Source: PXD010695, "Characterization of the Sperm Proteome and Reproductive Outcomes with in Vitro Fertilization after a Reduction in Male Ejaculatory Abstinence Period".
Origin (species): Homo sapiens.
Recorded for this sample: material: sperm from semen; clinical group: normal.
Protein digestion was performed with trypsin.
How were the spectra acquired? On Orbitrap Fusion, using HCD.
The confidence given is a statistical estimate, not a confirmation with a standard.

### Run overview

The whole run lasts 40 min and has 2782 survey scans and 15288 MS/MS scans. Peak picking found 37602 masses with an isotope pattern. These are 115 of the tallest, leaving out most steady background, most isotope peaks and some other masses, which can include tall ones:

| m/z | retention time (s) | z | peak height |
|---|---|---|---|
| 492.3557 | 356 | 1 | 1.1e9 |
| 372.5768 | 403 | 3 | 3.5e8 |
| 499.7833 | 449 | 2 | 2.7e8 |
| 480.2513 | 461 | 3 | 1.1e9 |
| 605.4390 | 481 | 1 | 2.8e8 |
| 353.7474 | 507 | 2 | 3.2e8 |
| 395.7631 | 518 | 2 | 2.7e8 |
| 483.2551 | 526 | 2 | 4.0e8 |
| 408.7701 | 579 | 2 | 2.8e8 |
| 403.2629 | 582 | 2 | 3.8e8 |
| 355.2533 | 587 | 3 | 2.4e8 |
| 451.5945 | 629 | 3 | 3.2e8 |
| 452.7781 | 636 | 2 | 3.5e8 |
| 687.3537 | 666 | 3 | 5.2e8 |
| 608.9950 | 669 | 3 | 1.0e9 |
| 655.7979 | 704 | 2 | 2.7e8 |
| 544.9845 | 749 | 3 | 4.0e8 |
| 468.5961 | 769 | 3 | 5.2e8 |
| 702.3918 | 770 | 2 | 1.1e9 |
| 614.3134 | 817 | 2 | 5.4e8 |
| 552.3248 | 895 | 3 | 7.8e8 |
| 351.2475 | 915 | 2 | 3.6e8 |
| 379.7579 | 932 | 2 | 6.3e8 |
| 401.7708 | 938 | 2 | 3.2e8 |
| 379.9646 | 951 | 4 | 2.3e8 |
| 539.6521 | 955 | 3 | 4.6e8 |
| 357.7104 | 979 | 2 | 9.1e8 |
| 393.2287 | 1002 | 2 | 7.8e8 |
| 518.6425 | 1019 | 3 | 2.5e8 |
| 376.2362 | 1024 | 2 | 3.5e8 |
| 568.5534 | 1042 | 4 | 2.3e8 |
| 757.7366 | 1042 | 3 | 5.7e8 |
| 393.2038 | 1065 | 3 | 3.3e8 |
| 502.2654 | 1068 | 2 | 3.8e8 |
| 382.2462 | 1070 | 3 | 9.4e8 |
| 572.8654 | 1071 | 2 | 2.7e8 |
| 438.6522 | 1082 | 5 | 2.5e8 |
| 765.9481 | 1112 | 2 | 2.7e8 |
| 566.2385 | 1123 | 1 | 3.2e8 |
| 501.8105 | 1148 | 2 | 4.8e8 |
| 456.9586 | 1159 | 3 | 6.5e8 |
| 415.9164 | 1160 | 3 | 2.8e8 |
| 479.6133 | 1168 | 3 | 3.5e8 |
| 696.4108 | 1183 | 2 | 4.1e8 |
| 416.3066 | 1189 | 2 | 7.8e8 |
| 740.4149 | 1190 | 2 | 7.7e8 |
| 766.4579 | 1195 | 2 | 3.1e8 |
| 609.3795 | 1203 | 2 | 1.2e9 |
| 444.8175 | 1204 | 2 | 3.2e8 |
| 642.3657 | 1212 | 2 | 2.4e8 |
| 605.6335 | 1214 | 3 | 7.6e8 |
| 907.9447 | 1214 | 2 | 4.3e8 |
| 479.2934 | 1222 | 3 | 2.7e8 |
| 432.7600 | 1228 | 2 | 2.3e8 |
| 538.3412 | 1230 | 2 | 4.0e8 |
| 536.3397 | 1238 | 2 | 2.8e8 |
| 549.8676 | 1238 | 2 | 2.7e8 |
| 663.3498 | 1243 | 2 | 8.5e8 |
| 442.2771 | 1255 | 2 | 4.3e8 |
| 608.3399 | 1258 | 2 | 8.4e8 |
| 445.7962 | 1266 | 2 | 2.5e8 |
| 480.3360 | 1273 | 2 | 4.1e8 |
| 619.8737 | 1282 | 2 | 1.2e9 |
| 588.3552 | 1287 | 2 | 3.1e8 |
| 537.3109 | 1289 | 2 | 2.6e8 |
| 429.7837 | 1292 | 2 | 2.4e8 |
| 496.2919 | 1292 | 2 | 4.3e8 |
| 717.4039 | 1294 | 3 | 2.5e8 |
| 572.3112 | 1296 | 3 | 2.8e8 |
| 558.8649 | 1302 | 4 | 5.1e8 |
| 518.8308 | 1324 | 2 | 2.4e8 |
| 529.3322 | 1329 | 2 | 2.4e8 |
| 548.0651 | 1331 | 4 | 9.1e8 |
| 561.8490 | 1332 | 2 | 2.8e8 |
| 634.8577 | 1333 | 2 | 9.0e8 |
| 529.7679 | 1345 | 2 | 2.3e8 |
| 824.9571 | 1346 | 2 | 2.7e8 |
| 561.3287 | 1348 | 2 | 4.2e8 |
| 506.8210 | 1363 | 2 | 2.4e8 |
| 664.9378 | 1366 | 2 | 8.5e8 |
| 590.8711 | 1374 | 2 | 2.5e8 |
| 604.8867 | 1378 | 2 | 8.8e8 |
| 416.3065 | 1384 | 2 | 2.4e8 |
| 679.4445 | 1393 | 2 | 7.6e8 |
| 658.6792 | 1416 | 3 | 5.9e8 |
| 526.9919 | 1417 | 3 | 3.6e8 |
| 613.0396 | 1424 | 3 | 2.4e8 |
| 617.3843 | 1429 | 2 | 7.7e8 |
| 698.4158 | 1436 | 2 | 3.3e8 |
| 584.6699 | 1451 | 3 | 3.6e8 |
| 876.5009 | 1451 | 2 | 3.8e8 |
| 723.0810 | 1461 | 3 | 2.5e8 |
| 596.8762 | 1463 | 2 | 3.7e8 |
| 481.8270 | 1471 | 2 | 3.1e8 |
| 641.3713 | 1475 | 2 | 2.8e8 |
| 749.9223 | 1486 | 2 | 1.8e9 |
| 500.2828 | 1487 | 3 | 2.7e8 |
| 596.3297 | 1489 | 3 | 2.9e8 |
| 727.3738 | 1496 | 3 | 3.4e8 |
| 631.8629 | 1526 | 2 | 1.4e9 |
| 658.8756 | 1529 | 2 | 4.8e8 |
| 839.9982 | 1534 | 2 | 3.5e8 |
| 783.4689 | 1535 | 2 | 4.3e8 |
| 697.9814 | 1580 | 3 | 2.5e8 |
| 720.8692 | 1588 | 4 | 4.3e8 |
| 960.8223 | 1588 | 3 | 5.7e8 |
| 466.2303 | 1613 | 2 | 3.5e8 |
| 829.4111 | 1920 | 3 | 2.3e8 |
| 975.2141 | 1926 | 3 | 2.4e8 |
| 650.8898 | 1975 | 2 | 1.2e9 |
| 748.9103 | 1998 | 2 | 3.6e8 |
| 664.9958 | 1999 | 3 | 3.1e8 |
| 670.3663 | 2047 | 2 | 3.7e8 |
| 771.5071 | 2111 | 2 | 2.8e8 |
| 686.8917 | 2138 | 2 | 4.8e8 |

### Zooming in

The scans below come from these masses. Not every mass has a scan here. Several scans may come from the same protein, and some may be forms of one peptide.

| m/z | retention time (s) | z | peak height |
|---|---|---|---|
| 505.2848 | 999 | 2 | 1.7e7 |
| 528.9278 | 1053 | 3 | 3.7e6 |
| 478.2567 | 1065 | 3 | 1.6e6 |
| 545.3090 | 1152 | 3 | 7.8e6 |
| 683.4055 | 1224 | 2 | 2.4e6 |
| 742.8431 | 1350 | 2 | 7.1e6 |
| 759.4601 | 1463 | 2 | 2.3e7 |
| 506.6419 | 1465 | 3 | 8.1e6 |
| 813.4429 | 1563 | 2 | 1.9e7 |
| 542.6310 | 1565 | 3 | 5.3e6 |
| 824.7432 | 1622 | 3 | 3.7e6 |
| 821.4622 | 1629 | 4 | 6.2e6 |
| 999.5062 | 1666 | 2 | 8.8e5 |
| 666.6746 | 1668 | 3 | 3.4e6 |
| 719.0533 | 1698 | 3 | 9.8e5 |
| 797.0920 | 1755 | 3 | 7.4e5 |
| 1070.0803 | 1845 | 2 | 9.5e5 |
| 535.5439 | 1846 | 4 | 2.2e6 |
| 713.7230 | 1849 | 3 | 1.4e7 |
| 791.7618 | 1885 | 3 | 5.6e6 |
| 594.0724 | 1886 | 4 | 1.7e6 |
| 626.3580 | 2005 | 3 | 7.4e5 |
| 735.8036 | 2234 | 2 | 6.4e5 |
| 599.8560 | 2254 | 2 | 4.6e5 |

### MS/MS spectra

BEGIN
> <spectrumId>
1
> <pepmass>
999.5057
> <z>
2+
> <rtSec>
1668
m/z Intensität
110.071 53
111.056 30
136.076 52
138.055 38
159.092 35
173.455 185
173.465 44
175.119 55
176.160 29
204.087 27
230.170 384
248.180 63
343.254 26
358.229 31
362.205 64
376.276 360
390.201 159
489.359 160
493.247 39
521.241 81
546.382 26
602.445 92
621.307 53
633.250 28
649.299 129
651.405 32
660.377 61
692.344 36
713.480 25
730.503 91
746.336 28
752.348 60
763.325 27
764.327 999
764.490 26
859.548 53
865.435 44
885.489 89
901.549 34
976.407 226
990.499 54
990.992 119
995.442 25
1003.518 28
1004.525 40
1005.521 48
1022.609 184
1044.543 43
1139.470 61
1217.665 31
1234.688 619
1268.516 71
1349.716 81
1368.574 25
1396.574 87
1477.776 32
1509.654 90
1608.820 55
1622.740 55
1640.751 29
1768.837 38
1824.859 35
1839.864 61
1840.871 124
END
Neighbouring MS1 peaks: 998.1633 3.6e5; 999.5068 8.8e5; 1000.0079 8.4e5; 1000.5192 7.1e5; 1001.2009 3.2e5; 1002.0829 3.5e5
Potential peptides:
* [TMT6plex]-C[Carbamidomethyl]MQDPDYEQLLK[TMT6plex] - 0.99
Peak labels:
136.076  immonium Y
230.170  whole tag
362.205  a(1)
376.276  y(1)
390.201  b(1)
489.359  y(2)
493.247  a(2)
521.241  b(2)
602.445  y(3)
621.307  a(3)
633.250  internal PDYEQ
649.299  b(3)
713.480  y(4)-17
730.503  y(4)
746.336  internal PDYEQL
764.327  b(4)
859.548  y(5)
976.407  b(6)
990.499  precursor-18^2
990.992  precursor-17^2
1022.609  y(6)
1139.470  b(7)
1217.665  y(8)-17
1234.688  y(8)
1268.516  b(8)
1349.716  y(9)
1368.574  a(9)
1396.574  b(9)
1477.776  y(10)
1509.654  b(10)
1608.820  y(11)
1622.740  b(11)

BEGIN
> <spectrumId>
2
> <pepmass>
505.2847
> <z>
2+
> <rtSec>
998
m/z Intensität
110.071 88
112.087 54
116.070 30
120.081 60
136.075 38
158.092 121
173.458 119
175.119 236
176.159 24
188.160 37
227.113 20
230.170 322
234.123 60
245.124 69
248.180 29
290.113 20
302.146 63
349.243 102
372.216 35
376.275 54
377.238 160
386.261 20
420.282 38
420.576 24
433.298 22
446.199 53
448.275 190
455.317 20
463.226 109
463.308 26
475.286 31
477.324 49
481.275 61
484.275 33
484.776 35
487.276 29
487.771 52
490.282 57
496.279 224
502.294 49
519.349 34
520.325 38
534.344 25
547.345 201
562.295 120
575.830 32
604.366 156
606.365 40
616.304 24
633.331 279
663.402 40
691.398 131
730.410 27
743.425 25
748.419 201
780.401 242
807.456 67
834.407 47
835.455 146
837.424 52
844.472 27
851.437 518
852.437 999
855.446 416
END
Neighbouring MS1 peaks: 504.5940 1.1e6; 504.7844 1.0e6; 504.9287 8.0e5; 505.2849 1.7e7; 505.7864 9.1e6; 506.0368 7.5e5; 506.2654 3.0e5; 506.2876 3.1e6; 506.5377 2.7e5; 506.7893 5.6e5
Potential peptides:
* [TMT6plex]-FAVGSGSR - 0.99
Peak labels:
112.087  immonium R-17
120.081  immonium F
158.092  y(1)-17
175.119  y(1)
230.170  whole tag
245.124  y(2)-17
302.146  y(3)-17
349.243  a(1)
377.238  b(1)
420.282  a(2)
446.199  y(5)-17
448.275  b(2)
463.226  y(5)
496.279  precursor-18^2
519.349  a(3)
547.345  b(3)
562.295  y(6)
604.366  b(4)
616.304  y(7)-17
633.331  y(7)
663.402  a(5)
691.398  b(5)
730.410  b(6)-18
748.419  b(6)
807.456  a(7)
835.455  b(7)

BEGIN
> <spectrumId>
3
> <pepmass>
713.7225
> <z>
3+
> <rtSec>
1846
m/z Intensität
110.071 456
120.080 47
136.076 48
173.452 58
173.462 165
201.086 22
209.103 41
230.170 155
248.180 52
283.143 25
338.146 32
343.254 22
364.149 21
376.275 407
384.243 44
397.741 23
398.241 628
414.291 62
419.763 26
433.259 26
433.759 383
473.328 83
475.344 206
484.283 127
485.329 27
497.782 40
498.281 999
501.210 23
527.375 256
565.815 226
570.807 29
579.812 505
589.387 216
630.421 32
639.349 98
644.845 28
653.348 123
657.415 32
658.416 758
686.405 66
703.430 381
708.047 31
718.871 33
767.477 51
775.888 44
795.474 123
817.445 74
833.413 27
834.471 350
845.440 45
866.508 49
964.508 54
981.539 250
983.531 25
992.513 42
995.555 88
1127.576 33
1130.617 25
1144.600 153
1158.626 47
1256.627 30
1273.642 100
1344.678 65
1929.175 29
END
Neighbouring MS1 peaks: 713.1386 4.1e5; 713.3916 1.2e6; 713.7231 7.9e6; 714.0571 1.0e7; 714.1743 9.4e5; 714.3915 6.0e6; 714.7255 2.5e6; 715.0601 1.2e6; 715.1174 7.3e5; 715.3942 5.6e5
Potential peptides:
* [TMT6plex]-LALMHAEYFMNNVK[TMT6plex] - 0.99
Peak labels:
110.071  immonium H
120.080  immonium F
136.076  immonium Y
201.086  internal AE
209.103  internal HA
230.170  whole tag
338.146  internal HAE
343.254  b(1)
364.149  internal AEY
376.275  y(1)
398.241  b(5)^2
414.291  b(2)
433.759  b(6)^2
475.344  y(2)
498.281  b(7)^2
501.210  internal HAEY
527.375  b(3)
570.807  b(8)-18^2
579.812  b(8)^2
589.387  y(3)
630.421  a(4)
653.348  b(9)^2
658.416  b(4)
686.405  y(4)-17
703.430  y(4)
708.047  precursor-17^3
718.871  b(10)^2
767.477  a(5)
775.888  b(11)^2
795.474  b(5)
817.445  y(5)-17
834.471  y(5)
866.508  b(6)
964.508  y(6)-17
981.539  y(6)
995.555  b(7)
1127.576  y(7)-17
1130.617  a(8)
1144.600  y(7)
1158.626  b(8)
1256.627  y(8)-17
1273.642  y(8)
1344.678  y(9)

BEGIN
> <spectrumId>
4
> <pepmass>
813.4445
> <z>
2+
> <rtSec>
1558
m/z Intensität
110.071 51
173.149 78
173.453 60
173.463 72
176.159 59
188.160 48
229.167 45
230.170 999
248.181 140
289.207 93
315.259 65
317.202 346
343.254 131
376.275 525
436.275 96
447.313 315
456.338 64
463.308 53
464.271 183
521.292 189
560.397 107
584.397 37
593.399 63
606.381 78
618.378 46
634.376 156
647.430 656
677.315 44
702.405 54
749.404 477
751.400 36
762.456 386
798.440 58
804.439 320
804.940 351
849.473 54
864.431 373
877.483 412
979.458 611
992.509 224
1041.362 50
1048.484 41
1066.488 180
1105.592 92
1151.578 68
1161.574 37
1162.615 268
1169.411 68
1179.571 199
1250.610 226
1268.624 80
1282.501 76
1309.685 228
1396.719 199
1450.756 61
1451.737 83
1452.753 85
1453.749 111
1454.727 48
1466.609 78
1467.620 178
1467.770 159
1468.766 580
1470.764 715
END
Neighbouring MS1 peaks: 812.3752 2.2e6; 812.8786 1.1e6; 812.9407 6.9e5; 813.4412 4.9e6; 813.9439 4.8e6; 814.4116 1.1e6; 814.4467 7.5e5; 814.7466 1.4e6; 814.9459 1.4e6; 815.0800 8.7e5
Potential peptides:
* [TMT6plex]-SFGLDDDSLAK[TMT6plex] - 0.99
Peak labels:
230.170  whole tag
289.207  a(1)
317.202  b(1)
376.275  y(1)
436.275  a(2)
447.313  y(2)
464.271  b(2)
521.292  b(3)
560.397  y(3)
606.381  a(4)
634.376  b(4)
647.430  y(4)
749.404  b(5)
762.456  y(5)
804.439  precursor-18^2
804.940  precursor-18^2 isotope
864.431  b(6)
877.483  y(6)
979.458  b(7)
992.509  y(7)
1048.484  b(8)-18
1066.488  b(8)
1105.592  y(8)
1151.578  a(9)
1162.615  y(9)
1179.571  b(9)
1250.610  b(10)
1309.685  y(10)

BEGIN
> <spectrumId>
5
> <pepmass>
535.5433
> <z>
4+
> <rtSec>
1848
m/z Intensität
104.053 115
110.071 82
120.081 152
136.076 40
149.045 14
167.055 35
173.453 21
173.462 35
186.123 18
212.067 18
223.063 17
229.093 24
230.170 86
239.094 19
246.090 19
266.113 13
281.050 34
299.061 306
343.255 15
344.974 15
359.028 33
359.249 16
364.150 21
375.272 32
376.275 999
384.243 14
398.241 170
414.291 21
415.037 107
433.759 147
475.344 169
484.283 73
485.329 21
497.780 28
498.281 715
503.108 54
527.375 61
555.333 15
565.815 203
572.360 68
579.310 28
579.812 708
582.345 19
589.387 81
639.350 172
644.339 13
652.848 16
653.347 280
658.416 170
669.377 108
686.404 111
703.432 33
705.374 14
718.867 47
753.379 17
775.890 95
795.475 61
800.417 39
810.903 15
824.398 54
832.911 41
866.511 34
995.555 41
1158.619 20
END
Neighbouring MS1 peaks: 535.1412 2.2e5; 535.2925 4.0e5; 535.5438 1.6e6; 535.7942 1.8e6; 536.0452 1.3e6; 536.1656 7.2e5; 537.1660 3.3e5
Same neutral mass as scan 3, at another charge and at about the same time. Shared peaks include that scan's b(8)^2, b(9)^2, b(10)^2, b(11)^2, y(1), y(2), y(3) and y(4).
Potential peptides:
* [TMT6plex]-LALMHAEYFMNNVK[TMT6plex] - 0.99
Peak labels:
104.053  immonium M
110.071  immonium H
120.081  immonium F
136.076  immonium Y
229.093  internal NN
230.170  whole tag
246.090  internal MN
343.255  b(1)
359.249  y(1)-17
364.150  internal AEY
376.275  y(1)
398.241  b(5)^2
414.291  b(2)
433.759  b(6)^2
475.344  y(2)
498.281  b(7)^2
527.375  b(3)
572.360  y(3)-17
579.812  b(8)^2
589.387  y(3)
644.339  b(9)-18^2
653.347  b(9)^2
658.416  b(4)
686.404  y(4)-17
703.432  y(4)
718.867  b(10)^2
775.890  b(11)^2
795.475  b(5)
824.398  b(12)-17^2
832.911  b(12)^2
866.511  b(6)
995.555  b(7)
1158.619  b(8)

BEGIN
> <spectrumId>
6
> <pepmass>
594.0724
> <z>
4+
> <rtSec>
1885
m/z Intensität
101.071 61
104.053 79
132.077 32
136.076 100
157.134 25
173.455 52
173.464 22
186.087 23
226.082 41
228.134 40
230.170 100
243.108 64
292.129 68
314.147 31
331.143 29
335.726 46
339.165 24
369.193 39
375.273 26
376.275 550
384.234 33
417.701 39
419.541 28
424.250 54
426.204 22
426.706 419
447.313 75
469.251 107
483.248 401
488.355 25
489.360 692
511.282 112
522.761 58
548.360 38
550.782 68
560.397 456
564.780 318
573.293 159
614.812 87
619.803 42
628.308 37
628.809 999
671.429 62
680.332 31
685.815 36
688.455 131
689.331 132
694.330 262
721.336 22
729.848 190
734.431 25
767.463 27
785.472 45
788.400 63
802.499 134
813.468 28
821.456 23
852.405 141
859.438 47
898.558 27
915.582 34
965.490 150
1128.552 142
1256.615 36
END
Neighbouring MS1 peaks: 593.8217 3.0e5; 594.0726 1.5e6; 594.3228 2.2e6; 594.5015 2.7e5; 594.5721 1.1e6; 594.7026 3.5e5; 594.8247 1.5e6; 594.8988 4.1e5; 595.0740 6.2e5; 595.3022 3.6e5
Potential peptides:
* [TMT6plex]-GHSPEDIYQMALNQALK[TMT6plex] - 0.99
Peak labels:
101.071  immonium Q
104.053  immonium M
136.076  immonium Y
228.134  internal LN
230.170  whole tag
243.108  internal NQ
292.129  internal YQ
314.147  internal NQA
331.143  internal QMA
369.193  b(5)^2
376.275  y(1)
417.701  b(6)-18^2
424.250  b(2)
426.706  b(6)^2
483.248  b(7)^2
489.360  y(2)
511.282  b(3)
560.397  y(3)
564.780  b(8)^2
619.803  b(9)-18^2
628.809  b(9)^2
671.429  y(4)-17
685.815  b(10)-17^2
688.455  y(4)
694.330  b(10)^2
721.336  b(11)-17^2
729.848  b(11)^2
785.472  y(5)-17
802.499  y(5)
852.405  b(6)
898.558  y(6)-17
915.582  y(6)
965.490  b(7)
1128.552  b(8)
1256.615  b(9)

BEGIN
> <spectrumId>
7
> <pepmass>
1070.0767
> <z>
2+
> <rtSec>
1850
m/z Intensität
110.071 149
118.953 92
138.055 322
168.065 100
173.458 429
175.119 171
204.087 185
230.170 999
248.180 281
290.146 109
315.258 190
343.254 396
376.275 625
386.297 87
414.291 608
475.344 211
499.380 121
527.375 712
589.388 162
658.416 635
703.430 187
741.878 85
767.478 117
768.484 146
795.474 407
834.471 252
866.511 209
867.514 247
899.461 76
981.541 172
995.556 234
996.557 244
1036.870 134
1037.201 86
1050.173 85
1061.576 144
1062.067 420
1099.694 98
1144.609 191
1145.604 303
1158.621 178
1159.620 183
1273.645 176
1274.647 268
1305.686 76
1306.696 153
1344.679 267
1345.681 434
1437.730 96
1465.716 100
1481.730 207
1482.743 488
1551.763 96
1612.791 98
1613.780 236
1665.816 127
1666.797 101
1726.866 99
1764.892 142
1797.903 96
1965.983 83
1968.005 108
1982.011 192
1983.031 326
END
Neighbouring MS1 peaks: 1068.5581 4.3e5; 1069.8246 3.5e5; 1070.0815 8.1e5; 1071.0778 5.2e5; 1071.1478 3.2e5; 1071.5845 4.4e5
The same neutral mass as scan 5, in a different charge state and at about the same time. Recurring here: that scan's b(5), b(6), b(7), b(8), y(1), y(2), y(3) and y(4).
Potential peptides:
* [TMT6plex]-LALMHAEYFMNNVK[TMT6plex] - 0.99
Peak labels:
110.071  immonium H
230.170  whole tag
315.258  a(1)
343.254  b(1)
376.275  y(1)
386.297  a(2)
414.291  b(2)
475.344  y(2)
499.380  a(3)
527.375  b(3)
589.388  y(3)
658.416  b(4)
703.430  y(4)
767.478  a(5)
795.474  b(5)
834.471  y(5)
866.511  b(6)
981.541  y(6)
995.556  b(7)
996.557  b(7) isotope
1144.609  y(7)
1158.621  b(8)
1159.620  b(8) isotope
1273.645  y(8)
1274.647  y(8) isotope
1305.686  b(9)
1344.679  y(9)
1345.681  y(9) isotope
1481.730  y(10)
1612.791  y(11)

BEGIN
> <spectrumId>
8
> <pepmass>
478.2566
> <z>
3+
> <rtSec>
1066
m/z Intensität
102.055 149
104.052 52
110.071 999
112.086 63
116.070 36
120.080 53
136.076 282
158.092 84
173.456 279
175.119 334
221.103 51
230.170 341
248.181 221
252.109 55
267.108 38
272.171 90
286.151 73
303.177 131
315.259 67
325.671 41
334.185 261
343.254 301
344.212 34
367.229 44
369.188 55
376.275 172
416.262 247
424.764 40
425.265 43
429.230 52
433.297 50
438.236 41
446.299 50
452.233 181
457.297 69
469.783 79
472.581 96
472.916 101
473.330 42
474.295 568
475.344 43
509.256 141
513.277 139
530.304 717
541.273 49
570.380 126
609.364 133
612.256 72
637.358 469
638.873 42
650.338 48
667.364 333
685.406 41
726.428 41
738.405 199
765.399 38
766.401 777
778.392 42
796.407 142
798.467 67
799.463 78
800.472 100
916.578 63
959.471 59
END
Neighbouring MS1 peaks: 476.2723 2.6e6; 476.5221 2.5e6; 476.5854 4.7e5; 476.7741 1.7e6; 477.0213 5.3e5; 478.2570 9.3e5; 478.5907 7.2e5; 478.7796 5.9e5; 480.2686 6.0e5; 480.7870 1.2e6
Potential peptides:
* [TMT6plex]-LMYEHNLQR - 0.99
Peak labels:
102.055  immonium E
104.052  immonium M
110.071  immonium H
112.086  immonium R-17
136.076  immonium Y
158.092  y(1)-17
175.119  y(1)
230.170  whole tag
252.109  internal HN
267.108  internal EH
286.151  y(2)-17
303.177  y(2)
315.259  a(1)
325.671  y(5)-17^2
334.185  y(5)^2
343.254  b(1)
416.262  y(3)
446.299  a(2)
452.233  b(5)^2
472.581  precursor-17^3
472.916  precursor-17^3 isotope
474.295  b(2)
509.256  b(6)^2
513.277  y(4)-17
530.304  y(4)
609.364  a(3)
637.358  b(3)
650.338  y(5)-17
667.364  y(5)
738.405  a(4)
766.401  b(4)
778.392  y(6)-18
796.407  y(6)
959.471  y(7)

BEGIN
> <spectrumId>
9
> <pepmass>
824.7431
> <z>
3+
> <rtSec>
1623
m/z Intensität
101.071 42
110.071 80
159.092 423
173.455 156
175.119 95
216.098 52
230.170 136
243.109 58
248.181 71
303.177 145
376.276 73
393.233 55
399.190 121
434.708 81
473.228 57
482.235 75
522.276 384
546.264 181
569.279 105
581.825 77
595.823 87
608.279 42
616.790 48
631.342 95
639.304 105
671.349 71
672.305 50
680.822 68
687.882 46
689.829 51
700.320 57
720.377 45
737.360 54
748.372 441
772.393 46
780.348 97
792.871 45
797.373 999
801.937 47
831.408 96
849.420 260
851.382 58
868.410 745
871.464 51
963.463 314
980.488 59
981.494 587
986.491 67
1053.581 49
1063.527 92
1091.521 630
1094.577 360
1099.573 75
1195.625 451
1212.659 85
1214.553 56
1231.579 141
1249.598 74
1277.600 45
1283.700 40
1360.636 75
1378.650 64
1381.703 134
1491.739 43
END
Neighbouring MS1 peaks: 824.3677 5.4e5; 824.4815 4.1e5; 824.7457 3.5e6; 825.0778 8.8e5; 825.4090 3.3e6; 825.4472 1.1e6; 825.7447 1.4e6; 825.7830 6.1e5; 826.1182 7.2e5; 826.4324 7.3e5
Potential peptides:
* [TMT6plex]-YEPETNQWTLIAPMHEQR - 0.99
Peak labels:
101.071  immonium Q
110.071  immonium H
159.092  immonium W
175.119  y(1)
216.098  internal TN
230.170  whole tag
243.109  internal NQ
303.177  y(2)
393.233  b(1)
399.190  y(6)^2
434.708  y(7)^2
522.276  b(2)
569.279  y(4)
700.320  y(5)
720.377  a(4)
748.372  b(4)
780.348  y(6)-17
797.373  y(6)
831.408  b(5)-18
849.420  b(5)
851.382  y(7)-17
868.410  y(7)
963.463  b(6)
981.494  y(8)
1063.527  a(7)
1091.521  b(7)
1094.577  y(9)
1195.625  y(10)
1249.598  a(8)
1277.600  b(8)
1360.636  b(9)-18
1378.650  b(9)
1381.703  y(11)
1491.739  b(10)

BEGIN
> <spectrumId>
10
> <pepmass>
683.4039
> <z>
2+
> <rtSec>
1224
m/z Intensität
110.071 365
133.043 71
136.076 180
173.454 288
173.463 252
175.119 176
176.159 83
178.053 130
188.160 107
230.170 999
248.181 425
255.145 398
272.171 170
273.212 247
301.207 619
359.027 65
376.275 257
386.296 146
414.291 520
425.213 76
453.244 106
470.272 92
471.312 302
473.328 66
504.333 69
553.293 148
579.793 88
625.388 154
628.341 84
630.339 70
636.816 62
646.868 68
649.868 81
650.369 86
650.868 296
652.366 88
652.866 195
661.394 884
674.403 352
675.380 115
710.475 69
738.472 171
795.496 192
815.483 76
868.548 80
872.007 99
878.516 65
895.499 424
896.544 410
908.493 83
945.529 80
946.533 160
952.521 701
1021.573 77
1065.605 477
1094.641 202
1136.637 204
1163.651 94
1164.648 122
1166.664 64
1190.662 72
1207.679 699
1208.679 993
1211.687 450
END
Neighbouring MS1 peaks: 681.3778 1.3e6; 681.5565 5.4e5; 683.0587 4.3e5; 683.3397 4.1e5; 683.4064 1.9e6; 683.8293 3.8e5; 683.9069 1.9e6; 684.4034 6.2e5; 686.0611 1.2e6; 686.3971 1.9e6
Potential peptides:
* [TMT6plex]-ALGPGLGTPTPR - 0.99
Peak labels:
175.119  y(1)
230.170  whole tag
255.145  y(2)-17
272.171  y(2)
273.212  a(1)
301.207  b(1)
386.296  a(2)
414.291  b(2)
453.244  y(4)-17
470.272  y(4)
471.312  b(3)
625.388  b(5)
628.341  y(6)
674.403  precursor-18^2
710.475  a(6)
738.472  b(6)
795.496  b(7)
868.548  a(8)
895.499  y(9)
896.544  b(8)
952.521  y(10)
1065.605  y(11)
1094.641  b(10)

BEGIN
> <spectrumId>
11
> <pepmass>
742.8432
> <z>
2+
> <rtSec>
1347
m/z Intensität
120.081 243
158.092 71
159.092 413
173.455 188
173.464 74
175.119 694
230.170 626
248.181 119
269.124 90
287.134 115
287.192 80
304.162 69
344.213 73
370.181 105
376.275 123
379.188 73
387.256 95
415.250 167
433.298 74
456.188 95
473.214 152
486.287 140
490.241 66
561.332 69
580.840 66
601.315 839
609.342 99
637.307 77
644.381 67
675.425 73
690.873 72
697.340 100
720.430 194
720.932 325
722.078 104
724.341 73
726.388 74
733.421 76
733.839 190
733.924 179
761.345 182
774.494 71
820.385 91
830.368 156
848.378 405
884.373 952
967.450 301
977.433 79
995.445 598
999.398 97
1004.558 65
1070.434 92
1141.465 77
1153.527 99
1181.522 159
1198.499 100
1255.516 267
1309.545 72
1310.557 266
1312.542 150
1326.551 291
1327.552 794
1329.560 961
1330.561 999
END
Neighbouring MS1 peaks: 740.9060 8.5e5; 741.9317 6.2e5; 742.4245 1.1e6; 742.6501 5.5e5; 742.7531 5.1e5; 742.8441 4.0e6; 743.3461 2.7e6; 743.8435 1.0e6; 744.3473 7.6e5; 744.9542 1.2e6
Potential peptides:
* [TMT6plex]-GGAADC[Carbamidomethyl]SFWER - 0.99
Peak labels:
120.081  immonium F
158.092  y(1)-17
159.092  immonium W
175.119  y(1)
230.170  whole tag
287.134  y(2)-17
287.192  b(1)
304.162  y(2)
344.213  b(2)
387.256  a(3)
415.250  b(3)
473.214  y(3)-17
486.287  b(4)
490.241  y(3)
601.315  b(5)
637.307  y(4)
724.341  y(5)
733.839  precursor-18^2
761.345  b(6)
820.385  a(7)
830.368  b(7)-18
848.378  b(7)
884.373  y(6)
967.450  a(8)
977.433  b(8)-18
995.445  b(8)
999.398  y(7)
1070.434  y(8)
1141.465  y(9)
1153.527  a(9)
1181.522  b(9)
1198.499  y(10)
1310.557  b(10)

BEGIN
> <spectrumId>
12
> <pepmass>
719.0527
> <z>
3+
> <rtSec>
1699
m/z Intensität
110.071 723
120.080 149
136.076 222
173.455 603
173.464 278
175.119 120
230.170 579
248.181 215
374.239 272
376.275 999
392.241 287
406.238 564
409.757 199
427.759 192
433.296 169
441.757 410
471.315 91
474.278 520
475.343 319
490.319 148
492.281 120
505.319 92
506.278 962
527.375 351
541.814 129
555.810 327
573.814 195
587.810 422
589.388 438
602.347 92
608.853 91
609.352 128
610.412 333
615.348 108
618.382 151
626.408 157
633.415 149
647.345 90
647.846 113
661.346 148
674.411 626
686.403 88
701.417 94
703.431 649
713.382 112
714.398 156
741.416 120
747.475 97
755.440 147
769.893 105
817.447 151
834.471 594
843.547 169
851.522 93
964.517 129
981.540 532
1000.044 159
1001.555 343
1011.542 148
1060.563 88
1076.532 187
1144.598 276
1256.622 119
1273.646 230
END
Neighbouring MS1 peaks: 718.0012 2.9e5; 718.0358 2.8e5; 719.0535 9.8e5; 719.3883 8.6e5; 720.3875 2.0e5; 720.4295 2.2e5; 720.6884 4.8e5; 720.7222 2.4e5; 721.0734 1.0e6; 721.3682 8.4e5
Relative to scan 3, this peptide measures about 15.99 Da heavier. The peaks in common include that scan's y(1), y(2), y(3), y(4), y(5), y(6), y(7) and y(8). Shifted by that mass, divided by the ion's charge: scan 3's b(4) to 674.411, b(5)^2 to 406.238, b(6)^2 to 441.757, b(7) to 1011.542, b(7)^2 to 506.278.
Potential peptides:
* [TMT6plex]-LALM[Oxidation]HAEYFMNNVK[TMT6plex] - 0.99
Peak labels:
110.071  immonium H
120.080  immonium F
136.076  immonium Y
230.170  whole tag
376.275  y(1)
406.238  b(5)^2
441.757  b(6)^2
475.343  y(2)
506.278  b(7)^2
527.375  b(3)
587.810  b(8)^2
589.388  y(3)
610.412  b(4)-64
661.346  b(9)^2
674.411  b(4)
686.403  y(4)-17
703.431  y(4)
713.382  precursor-17^3
747.475  b(5)-64
817.447  y(5)-17
834.471  y(5)
964.517  y(6)-17
981.540  y(6)
1011.542  b(7)
1144.598  y(7)
1256.622  y(8)-17
1273.646  y(8)

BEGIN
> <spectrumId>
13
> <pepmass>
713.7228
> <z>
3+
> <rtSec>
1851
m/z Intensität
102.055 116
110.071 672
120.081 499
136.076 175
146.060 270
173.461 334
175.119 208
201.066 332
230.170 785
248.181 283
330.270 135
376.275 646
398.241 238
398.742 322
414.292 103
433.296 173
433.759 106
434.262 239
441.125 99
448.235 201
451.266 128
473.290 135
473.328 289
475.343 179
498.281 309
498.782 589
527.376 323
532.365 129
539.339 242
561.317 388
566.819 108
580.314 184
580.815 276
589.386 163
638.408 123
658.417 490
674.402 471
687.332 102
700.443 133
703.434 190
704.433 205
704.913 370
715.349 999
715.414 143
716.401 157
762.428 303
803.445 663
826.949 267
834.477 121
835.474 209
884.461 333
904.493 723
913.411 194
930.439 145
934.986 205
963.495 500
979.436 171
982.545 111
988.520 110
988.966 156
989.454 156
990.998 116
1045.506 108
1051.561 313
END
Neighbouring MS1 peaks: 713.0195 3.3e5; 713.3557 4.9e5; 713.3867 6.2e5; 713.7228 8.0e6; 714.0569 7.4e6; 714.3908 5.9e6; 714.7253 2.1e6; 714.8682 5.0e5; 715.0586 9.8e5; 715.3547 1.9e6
The same precursor as scan 3 and at about the same time. Recurring here: that scan's b(5)^2, b(6)^2, b(7)^2, y(1), y(2), y(3), y(4) and y(5).
Potential peptides:
* [TMT6plex]-LALMHAEYFMNNVK[TMT6plex] - 0.99
Peak labels:
102.055  immonium E
110.071  immonium H
120.081  immonium F
136.076  immonium Y
230.170  whole tag
376.275  y(1)
398.241  b(5)^2
414.292  b(2)
433.759  b(6)^2
475.343  y(2)
498.281  b(7)^2
527.376  b(3)
589.386  y(3)
658.417  b(4)
703.434  y(4)
834.477  y(5)

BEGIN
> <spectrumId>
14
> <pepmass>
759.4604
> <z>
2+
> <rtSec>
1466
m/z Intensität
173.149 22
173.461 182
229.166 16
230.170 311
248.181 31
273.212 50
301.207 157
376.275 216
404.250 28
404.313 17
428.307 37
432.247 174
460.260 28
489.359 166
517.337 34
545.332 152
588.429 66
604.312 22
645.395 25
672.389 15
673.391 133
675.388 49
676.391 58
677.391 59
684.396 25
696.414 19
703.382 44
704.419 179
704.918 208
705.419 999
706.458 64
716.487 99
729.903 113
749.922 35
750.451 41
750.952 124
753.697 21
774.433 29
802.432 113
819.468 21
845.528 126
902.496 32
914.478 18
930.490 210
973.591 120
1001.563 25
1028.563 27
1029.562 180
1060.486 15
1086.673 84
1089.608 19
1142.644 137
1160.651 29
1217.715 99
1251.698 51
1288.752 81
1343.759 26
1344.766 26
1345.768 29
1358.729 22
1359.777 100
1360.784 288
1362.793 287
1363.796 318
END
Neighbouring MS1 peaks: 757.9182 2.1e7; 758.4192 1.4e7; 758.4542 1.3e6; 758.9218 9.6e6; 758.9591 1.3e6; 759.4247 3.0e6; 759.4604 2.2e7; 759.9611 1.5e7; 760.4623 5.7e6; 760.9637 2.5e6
Potential peptides:
* [TMT6plex]-AMLQEQVLK[TMT6plex] - 0.99
Peak labels:
230.170  whole tag
273.212  a(1)
301.207  b(1)
376.275  y(1)
404.250  a(2)
432.247  b(2)
489.359  y(2)
517.337  a(3)
545.332  b(3)
588.429  y(3)
645.395  a(4)
673.391  b(4)
716.487  y(4)
750.451  precursor-18^2
750.952  precursor-17^2
774.433  a(5)
802.432  b(5)
845.528  y(5)
902.496  a(6)
930.490  b(6)
973.591  y(6)
1001.563  a(7)
1029.562  b(7)
1086.673  y(7)
1142.644  b(8)
1217.715  y(8)

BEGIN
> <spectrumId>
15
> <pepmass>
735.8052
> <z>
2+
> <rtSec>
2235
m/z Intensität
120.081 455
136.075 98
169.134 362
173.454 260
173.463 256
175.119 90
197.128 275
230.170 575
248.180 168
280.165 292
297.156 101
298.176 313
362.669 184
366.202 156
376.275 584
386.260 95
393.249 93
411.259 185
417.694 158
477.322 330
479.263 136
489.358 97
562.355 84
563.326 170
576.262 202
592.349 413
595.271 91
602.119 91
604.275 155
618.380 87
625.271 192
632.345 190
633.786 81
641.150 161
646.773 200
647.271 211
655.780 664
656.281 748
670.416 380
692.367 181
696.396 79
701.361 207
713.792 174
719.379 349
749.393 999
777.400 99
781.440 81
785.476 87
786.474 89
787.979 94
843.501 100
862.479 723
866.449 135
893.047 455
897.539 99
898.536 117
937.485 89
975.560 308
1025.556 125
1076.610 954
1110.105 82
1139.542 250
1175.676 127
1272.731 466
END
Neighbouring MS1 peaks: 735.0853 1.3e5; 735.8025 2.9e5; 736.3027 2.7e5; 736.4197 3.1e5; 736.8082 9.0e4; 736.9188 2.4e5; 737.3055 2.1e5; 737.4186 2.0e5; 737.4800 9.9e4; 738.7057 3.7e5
Potential peptides: unknown

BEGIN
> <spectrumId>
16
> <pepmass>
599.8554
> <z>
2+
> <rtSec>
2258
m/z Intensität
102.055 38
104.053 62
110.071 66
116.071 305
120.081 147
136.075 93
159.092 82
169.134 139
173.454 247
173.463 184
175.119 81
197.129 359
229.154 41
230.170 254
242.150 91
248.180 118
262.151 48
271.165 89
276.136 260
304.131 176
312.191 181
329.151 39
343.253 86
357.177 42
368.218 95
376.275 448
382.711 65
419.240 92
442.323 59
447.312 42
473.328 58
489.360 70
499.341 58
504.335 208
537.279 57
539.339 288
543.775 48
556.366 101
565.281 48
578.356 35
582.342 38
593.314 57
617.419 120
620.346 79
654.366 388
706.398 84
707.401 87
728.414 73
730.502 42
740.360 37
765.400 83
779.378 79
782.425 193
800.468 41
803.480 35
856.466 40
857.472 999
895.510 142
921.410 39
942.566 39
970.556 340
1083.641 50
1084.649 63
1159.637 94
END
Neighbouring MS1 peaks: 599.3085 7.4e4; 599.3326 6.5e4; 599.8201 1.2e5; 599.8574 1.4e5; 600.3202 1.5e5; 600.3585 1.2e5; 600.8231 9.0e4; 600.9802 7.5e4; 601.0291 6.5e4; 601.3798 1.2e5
Potential peptides:
* [TMT6plex]-IVGGWDLLP - 0.99
Peak labels:
116.071  y(1)
159.092  immonium W
229.154  y(2)
230.170  whole tag
343.253  b(1)
442.323  b(2)
499.341  b(3)
556.366  b(4)
857.472  b(6)
942.566  a(7)
970.556  b(7)
1083.641  b(8)
1084.649  b(8) isotope

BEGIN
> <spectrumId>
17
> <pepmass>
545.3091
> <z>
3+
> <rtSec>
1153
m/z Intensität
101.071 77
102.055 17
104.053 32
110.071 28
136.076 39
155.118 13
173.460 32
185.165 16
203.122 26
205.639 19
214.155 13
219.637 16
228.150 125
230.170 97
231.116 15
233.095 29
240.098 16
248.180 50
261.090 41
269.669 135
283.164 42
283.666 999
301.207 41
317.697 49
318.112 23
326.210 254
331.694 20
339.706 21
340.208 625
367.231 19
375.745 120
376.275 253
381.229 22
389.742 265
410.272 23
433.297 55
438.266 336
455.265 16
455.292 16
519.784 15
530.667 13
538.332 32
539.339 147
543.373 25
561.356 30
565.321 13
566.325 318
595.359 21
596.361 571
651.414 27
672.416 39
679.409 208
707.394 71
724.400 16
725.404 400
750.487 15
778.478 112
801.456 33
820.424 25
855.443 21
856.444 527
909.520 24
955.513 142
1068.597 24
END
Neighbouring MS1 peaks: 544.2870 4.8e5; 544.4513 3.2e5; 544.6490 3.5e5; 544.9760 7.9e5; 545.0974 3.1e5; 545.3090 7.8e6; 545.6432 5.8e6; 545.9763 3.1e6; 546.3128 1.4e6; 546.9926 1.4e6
Potential peptides:
* [TMT6plex]-AHQLVMEGYK[TMT6plex] - 0.99
Peak labels:
101.071  immonium Q
102.055  immonium E
104.053  immonium M
110.071  immonium H
136.076  immonium Y
203.122  internal VM-28
219.637  b(2)^2
230.170  whole tag
231.116  internal VM
233.095  internal ME-28
261.090  internal ME
283.666  b(3)^2
301.207  b(1)
318.112  internal MEG
331.694  b(4)-17^2
340.208  b(4)^2
376.275  y(1)
381.229  b(5)-17^2
389.742  b(5)^2
410.272  a(2)
438.266  b(2)
455.265  b(6)^2
519.784  b(7)^2
538.332  a(3)
539.339  y(2)
566.325  b(3)
596.361  y(3)
651.414  a(4)
679.409  b(4)
707.394  y(4)-18
725.404  y(4)
750.487  a(5)
778.478  b(5)
856.444  y(5)
909.520  b(6)
955.513  y(6)
1068.597  y(7)

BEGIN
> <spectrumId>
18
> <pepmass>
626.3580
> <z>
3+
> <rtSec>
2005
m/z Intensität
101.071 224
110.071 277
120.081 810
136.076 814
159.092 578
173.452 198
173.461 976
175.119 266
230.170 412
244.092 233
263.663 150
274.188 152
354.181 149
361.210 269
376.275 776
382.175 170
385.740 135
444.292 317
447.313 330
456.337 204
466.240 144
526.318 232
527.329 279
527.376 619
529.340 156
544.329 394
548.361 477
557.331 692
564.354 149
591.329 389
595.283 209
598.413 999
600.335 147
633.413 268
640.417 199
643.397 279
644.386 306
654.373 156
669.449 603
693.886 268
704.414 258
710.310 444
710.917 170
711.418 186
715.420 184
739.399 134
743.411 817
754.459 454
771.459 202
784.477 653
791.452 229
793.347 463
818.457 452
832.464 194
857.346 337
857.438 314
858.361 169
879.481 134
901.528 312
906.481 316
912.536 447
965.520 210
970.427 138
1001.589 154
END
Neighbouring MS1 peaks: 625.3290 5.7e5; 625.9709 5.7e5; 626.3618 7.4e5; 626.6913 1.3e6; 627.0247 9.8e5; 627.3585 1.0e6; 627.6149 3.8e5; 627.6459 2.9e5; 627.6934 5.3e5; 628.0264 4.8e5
Potential peptides:
* [TMT6plex]-LLAAADQFNIM[Oxidation]GIVR - 0.99
Peak labels:
101.071  immonium Q
120.081  immonium F
175.119  y(1)
230.170  whole tag
274.188  y(2)
444.292  y(4)
456.337  b(2)
527.329  y(5)-64
527.376  b(3)
591.329  y(5)
598.413  b(4)
640.417  y(6)-64
669.449  b(5)
704.414  y(6)
754.459  y(7)-64
784.477  b(6)
818.457  y(7)
901.528  y(8)-64
912.536  b(7)
965.520  y(8)

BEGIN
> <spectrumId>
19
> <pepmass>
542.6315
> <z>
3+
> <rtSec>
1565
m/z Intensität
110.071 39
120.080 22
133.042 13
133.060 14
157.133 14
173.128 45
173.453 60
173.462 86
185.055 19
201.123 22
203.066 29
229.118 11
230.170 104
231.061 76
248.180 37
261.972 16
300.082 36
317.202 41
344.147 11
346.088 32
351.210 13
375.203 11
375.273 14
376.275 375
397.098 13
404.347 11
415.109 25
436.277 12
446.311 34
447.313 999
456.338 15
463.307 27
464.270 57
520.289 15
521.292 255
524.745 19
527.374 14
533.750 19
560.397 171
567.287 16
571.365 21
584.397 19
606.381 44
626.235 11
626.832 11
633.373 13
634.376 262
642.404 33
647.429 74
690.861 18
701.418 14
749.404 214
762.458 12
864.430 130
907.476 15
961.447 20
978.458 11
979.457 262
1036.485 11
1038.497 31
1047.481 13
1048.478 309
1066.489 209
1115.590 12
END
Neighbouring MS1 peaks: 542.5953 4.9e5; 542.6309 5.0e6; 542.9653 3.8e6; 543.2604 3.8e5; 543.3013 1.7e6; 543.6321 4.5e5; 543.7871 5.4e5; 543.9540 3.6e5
The same neutral mass as scan 4, in a different charge state and at about the same time. The peaks in common include that scan's b(6), b(7), b(8), y(1), y(2), y(3), y(4) and y(5).
Potential peptides:
* [TMT6plex]-SFGLDDDSLAK[TMT6plex] - 0.99
Peak labels:
120.080  immonium F
173.128  internal SL-28
185.055  internal DS-18
201.123  internal SL
203.066  internal DS
229.118  internal LD
230.170  whole tag
231.061  internal DD
317.202  b(1)
344.147  internal LDD
346.088  internal DDD
376.275  y(1)
436.277  a(2)
447.313  y(2)
464.270  b(2)
521.292  b(3)
560.397  y(3)
606.381  a(4)
634.376  b(4)
647.429  y(4)
749.404  b(5)
762.458  y(5)
864.430  b(6)
961.447  b(7)-18
979.457  b(7)
1038.497  a(8)
1048.478  b(8)-18
1066.489  b(8)

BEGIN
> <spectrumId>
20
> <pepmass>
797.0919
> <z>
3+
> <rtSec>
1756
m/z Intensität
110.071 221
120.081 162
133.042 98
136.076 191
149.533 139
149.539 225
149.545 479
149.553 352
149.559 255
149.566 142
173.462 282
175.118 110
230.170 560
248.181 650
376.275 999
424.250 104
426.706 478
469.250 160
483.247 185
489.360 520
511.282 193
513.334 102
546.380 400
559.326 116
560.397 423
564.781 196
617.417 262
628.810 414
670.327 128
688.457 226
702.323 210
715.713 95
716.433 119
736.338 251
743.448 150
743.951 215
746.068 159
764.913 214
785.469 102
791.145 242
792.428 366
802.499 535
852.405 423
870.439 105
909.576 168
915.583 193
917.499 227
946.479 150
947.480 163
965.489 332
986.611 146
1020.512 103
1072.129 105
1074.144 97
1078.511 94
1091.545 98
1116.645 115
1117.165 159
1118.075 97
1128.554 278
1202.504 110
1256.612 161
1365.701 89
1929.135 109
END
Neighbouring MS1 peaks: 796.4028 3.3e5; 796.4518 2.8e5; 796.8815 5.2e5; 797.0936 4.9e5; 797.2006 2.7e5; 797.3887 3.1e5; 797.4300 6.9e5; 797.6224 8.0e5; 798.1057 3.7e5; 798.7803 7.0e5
Relative to scan 6, this peptide measures about 15.99 Da heavier. The peaks in common include scan 6's b(9), b(9)^2, y(1), y(2), y(3), y(4), y(5) and y(6). Shifted by that mass, divided by the ion's charge: that scan's b(10)^2 to 702.323.
Potential peptides:
* [TMT6plex]-GHSPEDIYQM[Oxidation]ALNQALK[TMT6plex] - 0.99
Peak labels:
110.071  immonium H
136.076  immonium Y
230.170  whole tag
376.275  y(1)
424.250  b(2)
426.706  b(6)^2
483.247  b(7)^2
489.360  y(2)
511.282  b(3)
560.397  y(3)
564.781  b(8)^2
628.810  b(9)^2
688.457  y(4)
702.323  b(10)^2
785.469  y(5)-17
802.499  y(5)
852.405  b(6)
915.583  y(6)
947.480  b(7)-18
965.489  b(7)
986.611  y(7)
1128.554  b(8)
1256.612  b(9)

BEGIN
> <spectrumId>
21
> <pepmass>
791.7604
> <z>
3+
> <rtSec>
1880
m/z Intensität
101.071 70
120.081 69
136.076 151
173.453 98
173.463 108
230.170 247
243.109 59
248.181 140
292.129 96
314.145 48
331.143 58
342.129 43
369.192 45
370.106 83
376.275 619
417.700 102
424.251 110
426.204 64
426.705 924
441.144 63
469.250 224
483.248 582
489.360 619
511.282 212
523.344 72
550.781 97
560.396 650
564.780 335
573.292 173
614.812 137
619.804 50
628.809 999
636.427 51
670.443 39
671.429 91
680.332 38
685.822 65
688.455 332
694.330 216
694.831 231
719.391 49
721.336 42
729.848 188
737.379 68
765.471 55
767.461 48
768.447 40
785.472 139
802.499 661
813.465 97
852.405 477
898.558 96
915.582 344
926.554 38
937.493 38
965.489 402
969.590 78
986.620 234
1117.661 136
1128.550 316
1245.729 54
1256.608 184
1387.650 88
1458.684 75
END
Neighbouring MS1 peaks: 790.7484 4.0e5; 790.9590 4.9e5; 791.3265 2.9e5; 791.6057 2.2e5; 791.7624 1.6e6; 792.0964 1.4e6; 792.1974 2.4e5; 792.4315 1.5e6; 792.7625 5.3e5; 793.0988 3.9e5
Same neutral mass as scan 6, at another charge and at about the same time. Recurring here: that scan's b(10)^2, b(11)^2, y(1), y(2), y(3), y(4), y(5) and y(6).
Potential peptides:
* [TMT6plex]-GHSPEDIYQMALNQALK[TMT6plex] - 0.99
Peak labels:
101.071  immonium Q
136.076  immonium Y
230.170  whole tag
243.109  internal NQ
292.129  internal YQ
314.145  internal NQA
331.143  internal QMA
342.129  internal PED
369.192  b(5)^2
376.275  y(1)
417.700  b(6)-18^2
424.251  b(2)
426.705  b(6)^2
483.248  b(7)^2
489.360  y(2)
511.282  b(3)
560.396  y(3)
564.780  b(8)^2
619.804  b(9)-18^2
628.809  b(9)^2
670.443  y(4)-18
671.429  y(4)-17
685.822  b(10)-17^2
688.455  y(4)
694.330  b(10)^2
694.831  b(10)^2 isotope
721.336  b(11)-17^2
729.848  b(11)^2
737.379  b(5)
785.472  y(5)-17
802.499  y(5)
852.405  b(6)
898.558  y(6)-17
915.582  y(6)
937.493  a(7)
965.489  b(7)
969.590  y(7)-17
986.620  y(7)
1117.661  y(8)
1128.550  b(8)
1245.729  y(9)
1256.608  b(9)
1387.650  b(10)
1458.684  b(11)

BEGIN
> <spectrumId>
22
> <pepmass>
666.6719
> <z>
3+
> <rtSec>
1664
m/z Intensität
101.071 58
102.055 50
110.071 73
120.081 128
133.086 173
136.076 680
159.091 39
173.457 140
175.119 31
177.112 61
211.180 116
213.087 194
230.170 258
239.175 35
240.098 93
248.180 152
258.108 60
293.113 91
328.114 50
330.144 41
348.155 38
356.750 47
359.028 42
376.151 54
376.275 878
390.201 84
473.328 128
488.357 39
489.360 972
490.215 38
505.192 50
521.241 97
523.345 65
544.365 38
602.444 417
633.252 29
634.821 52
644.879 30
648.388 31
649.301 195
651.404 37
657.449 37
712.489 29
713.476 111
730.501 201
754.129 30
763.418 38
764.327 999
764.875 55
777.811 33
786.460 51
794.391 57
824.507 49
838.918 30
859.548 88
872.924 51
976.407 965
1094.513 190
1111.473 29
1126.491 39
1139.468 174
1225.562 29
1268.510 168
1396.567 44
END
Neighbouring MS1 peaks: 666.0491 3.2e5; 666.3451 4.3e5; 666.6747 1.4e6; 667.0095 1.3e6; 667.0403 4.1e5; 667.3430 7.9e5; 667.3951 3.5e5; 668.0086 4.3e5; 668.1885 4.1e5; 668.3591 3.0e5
Same neutral mass as scan 1, at another charge and at about the same time. The peaks in common include that scan's b(7), b(8), b(9), y(1), y(2), y(3), y(4) and y(5).
Potential peptides:
* [TMT6plex]-C[Carbamidomethyl]MQDPDYEQLLK[TMT6plex] - 0.99
Peak labels:
101.071  immonium Q
102.055  immonium E
136.076  immonium Y
213.087  internal DP
230.170  whole tag
240.098  internal EQ-18
258.108  internal EQ
293.113  internal YE
328.114  internal DPD
376.151  internal PDY
376.275  y(1)
390.201  b(1)
489.360  y(2)
505.192  internal PDYE
521.241  b(2)
602.444  y(3)
633.252  internal PDYEQ
649.301  b(3)
712.489  y(4)-18
713.476  y(4)-17
730.501  y(4)
764.327  b(4)
859.548  y(5)
976.407  b(6)
1111.473  a(7)
1139.468  b(7)
1268.510  b(8)
1396.567  b(9)

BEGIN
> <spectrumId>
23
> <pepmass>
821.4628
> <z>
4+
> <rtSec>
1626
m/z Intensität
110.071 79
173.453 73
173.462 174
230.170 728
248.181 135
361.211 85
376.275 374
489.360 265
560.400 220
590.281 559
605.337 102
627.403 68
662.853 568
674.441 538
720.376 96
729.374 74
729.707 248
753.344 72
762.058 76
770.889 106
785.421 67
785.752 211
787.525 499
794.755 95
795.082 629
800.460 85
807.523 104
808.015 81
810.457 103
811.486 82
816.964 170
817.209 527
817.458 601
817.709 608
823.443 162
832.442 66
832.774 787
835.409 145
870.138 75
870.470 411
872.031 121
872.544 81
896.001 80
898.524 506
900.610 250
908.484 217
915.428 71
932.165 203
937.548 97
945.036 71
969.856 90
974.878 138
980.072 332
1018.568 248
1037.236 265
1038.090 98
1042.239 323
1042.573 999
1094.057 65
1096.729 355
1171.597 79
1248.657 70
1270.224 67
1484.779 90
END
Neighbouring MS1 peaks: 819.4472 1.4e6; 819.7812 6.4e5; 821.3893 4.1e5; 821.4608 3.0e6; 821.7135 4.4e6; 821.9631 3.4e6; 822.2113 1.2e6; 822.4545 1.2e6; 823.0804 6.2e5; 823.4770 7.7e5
Potential peptides:
* [TMT6plex]-MNDYVK[TMT6plex]DSEEC[Carbamidomethyl]K[TMT6plex]PVIINALK[TMT6plex] - 0.99
Peak labels:
230.170  whole tag
361.211  b(1)
376.275  y(1)
489.360  y(2)
560.400  y(3)
590.281  b(3)
605.337  b(6)^2
662.853  b(7)^2
674.441  y(4)
729.707  b(12)^3
753.344  b(4)
762.058  b(13)^3
770.889  b(9)^2
787.525  y(5)
795.082  b(14)^3
816.964  precursor-18^4
817.209  precursor-17^4
817.458  precursor-17^4 isotope
817.709  precursor-17^4 2nd isotope
832.774  b(15)^3
835.409  b(10)^2
870.470  b(16)^3
872.031  y(11)^2
898.524  y(17)^3
900.610  y(6)
908.484  b(17)^3
915.428  b(11)^2
932.165  b(18)^3
969.856  b(19)^3
974.878  y(19)^3
980.072  y(13)^2
1094.057  b(12)^2
1096.729  y(8)
1248.657  b(15)^2

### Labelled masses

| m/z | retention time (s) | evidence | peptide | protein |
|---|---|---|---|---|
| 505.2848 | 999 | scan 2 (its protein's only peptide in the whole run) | [TMT6plex]-FAVGSGSR | ARPC1B (rests on one peptide) |
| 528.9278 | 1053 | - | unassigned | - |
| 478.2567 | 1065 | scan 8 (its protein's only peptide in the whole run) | [TMT6plex]-LMYEHNLQR | BBS9 (rests on one peptide) |
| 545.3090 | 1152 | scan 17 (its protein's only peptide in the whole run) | [TMT6plex]-AHQLVMEGYK[TMT6plex] | PPP4C (rests on one peptide) |
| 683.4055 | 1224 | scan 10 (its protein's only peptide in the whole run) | [TMT6plex]-ALGPGLGTPTPR | VWA5B2 (rests on one peptide) |
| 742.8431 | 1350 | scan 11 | [TMT6plex]-GGAADC[Carbamidomethyl]SFWER | PSMB5 |
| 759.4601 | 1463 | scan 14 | [TMT6plex]-AMLQEQVLK[TMT6plex] | IRGC |
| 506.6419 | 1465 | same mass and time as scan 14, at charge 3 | [TMT6plex]-AMLQEQVLK[TMT6plex] | IRGC |
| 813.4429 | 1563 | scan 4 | [TMT6plex]-SFGLDDDSLAK[TMT6plex] | IRGC |
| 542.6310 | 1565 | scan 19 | [TMT6plex]-SFGLDDDSLAK[TMT6plex] | IRGC |
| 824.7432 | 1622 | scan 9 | [TMT6plex]-YEPETNQWTLIAPMHEQR | KLHL10 |
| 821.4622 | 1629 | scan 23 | [TMT6plex]-MNDYVK[TMT6plex]DSEEC[Carbamidomethyl]K[TMT6plex]PVIINALK[TMT6plex] | KLHL10 |
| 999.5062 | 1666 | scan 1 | [TMT6plex]-C[Carbamidomethyl]MQDPDYEQLLK[TMT6plex] | IL4I1 |
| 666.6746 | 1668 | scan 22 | [TMT6plex]-C[Carbamidomethyl]MQDPDYEQLLK[TMT6plex] | IL4I1 |
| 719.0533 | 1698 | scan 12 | [TMT6plex]-LALM[Oxidation]HAEYFMNNVK[TMT6plex] | KLHL10 |
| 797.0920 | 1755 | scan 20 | [TMT6plex]-GHSPEDIYQM[Oxidation]ALNQALK[TMT6plex] | IL4I1 |
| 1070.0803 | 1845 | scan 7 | [TMT6plex]-LALMHAEYFMNNVK[TMT6plex] | KLHL10 |
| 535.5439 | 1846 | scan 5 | [TMT6plex]-LALMHAEYFMNNVK[TMT6plex] | KLHL10 |
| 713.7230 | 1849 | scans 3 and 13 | [TMT6plex]-LALMHAEYFMNNVK[TMT6plex] | KLHL10 |
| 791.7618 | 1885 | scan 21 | [TMT6plex]-GHSPEDIYQMALNQALK[TMT6plex] | IL4I1 |
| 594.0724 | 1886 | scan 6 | [TMT6plex]-GHSPEDIYQMALNQALK[TMT6plex] | IL4I1 |
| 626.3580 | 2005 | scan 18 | [TMT6plex]-LLAAADQFNIM[Oxidation]GIVR | KLHL10 |
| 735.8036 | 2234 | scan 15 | unassigned | - |
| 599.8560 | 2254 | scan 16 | [TMT6plex]-IVGGWDLLP | IL4I1 |

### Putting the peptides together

- Scans 1, 6, 16, 20, 21 and 22: 3 peptides of L-amino-acid oxidase (IL4I1, Q96RQ9). These scans cover residues 36-47, 176-192 and 262-270 of its 567 residues.
- Scans 3, 5, 7, 9, 12, 13, 18 and 23: 4 peptides of Kelch-like protein 10 (KLHL10, Q6JEL2). These scans cover residues 112-126, 231-264 and 406-423 of its 608 residues.
- Scans 4, 14 and 19: 2 peptides of Interferon-inducible GTPase 5 (IRGC, Q6NXR0). These scans cover residues 261-269 and 304-314 of its 463 residues.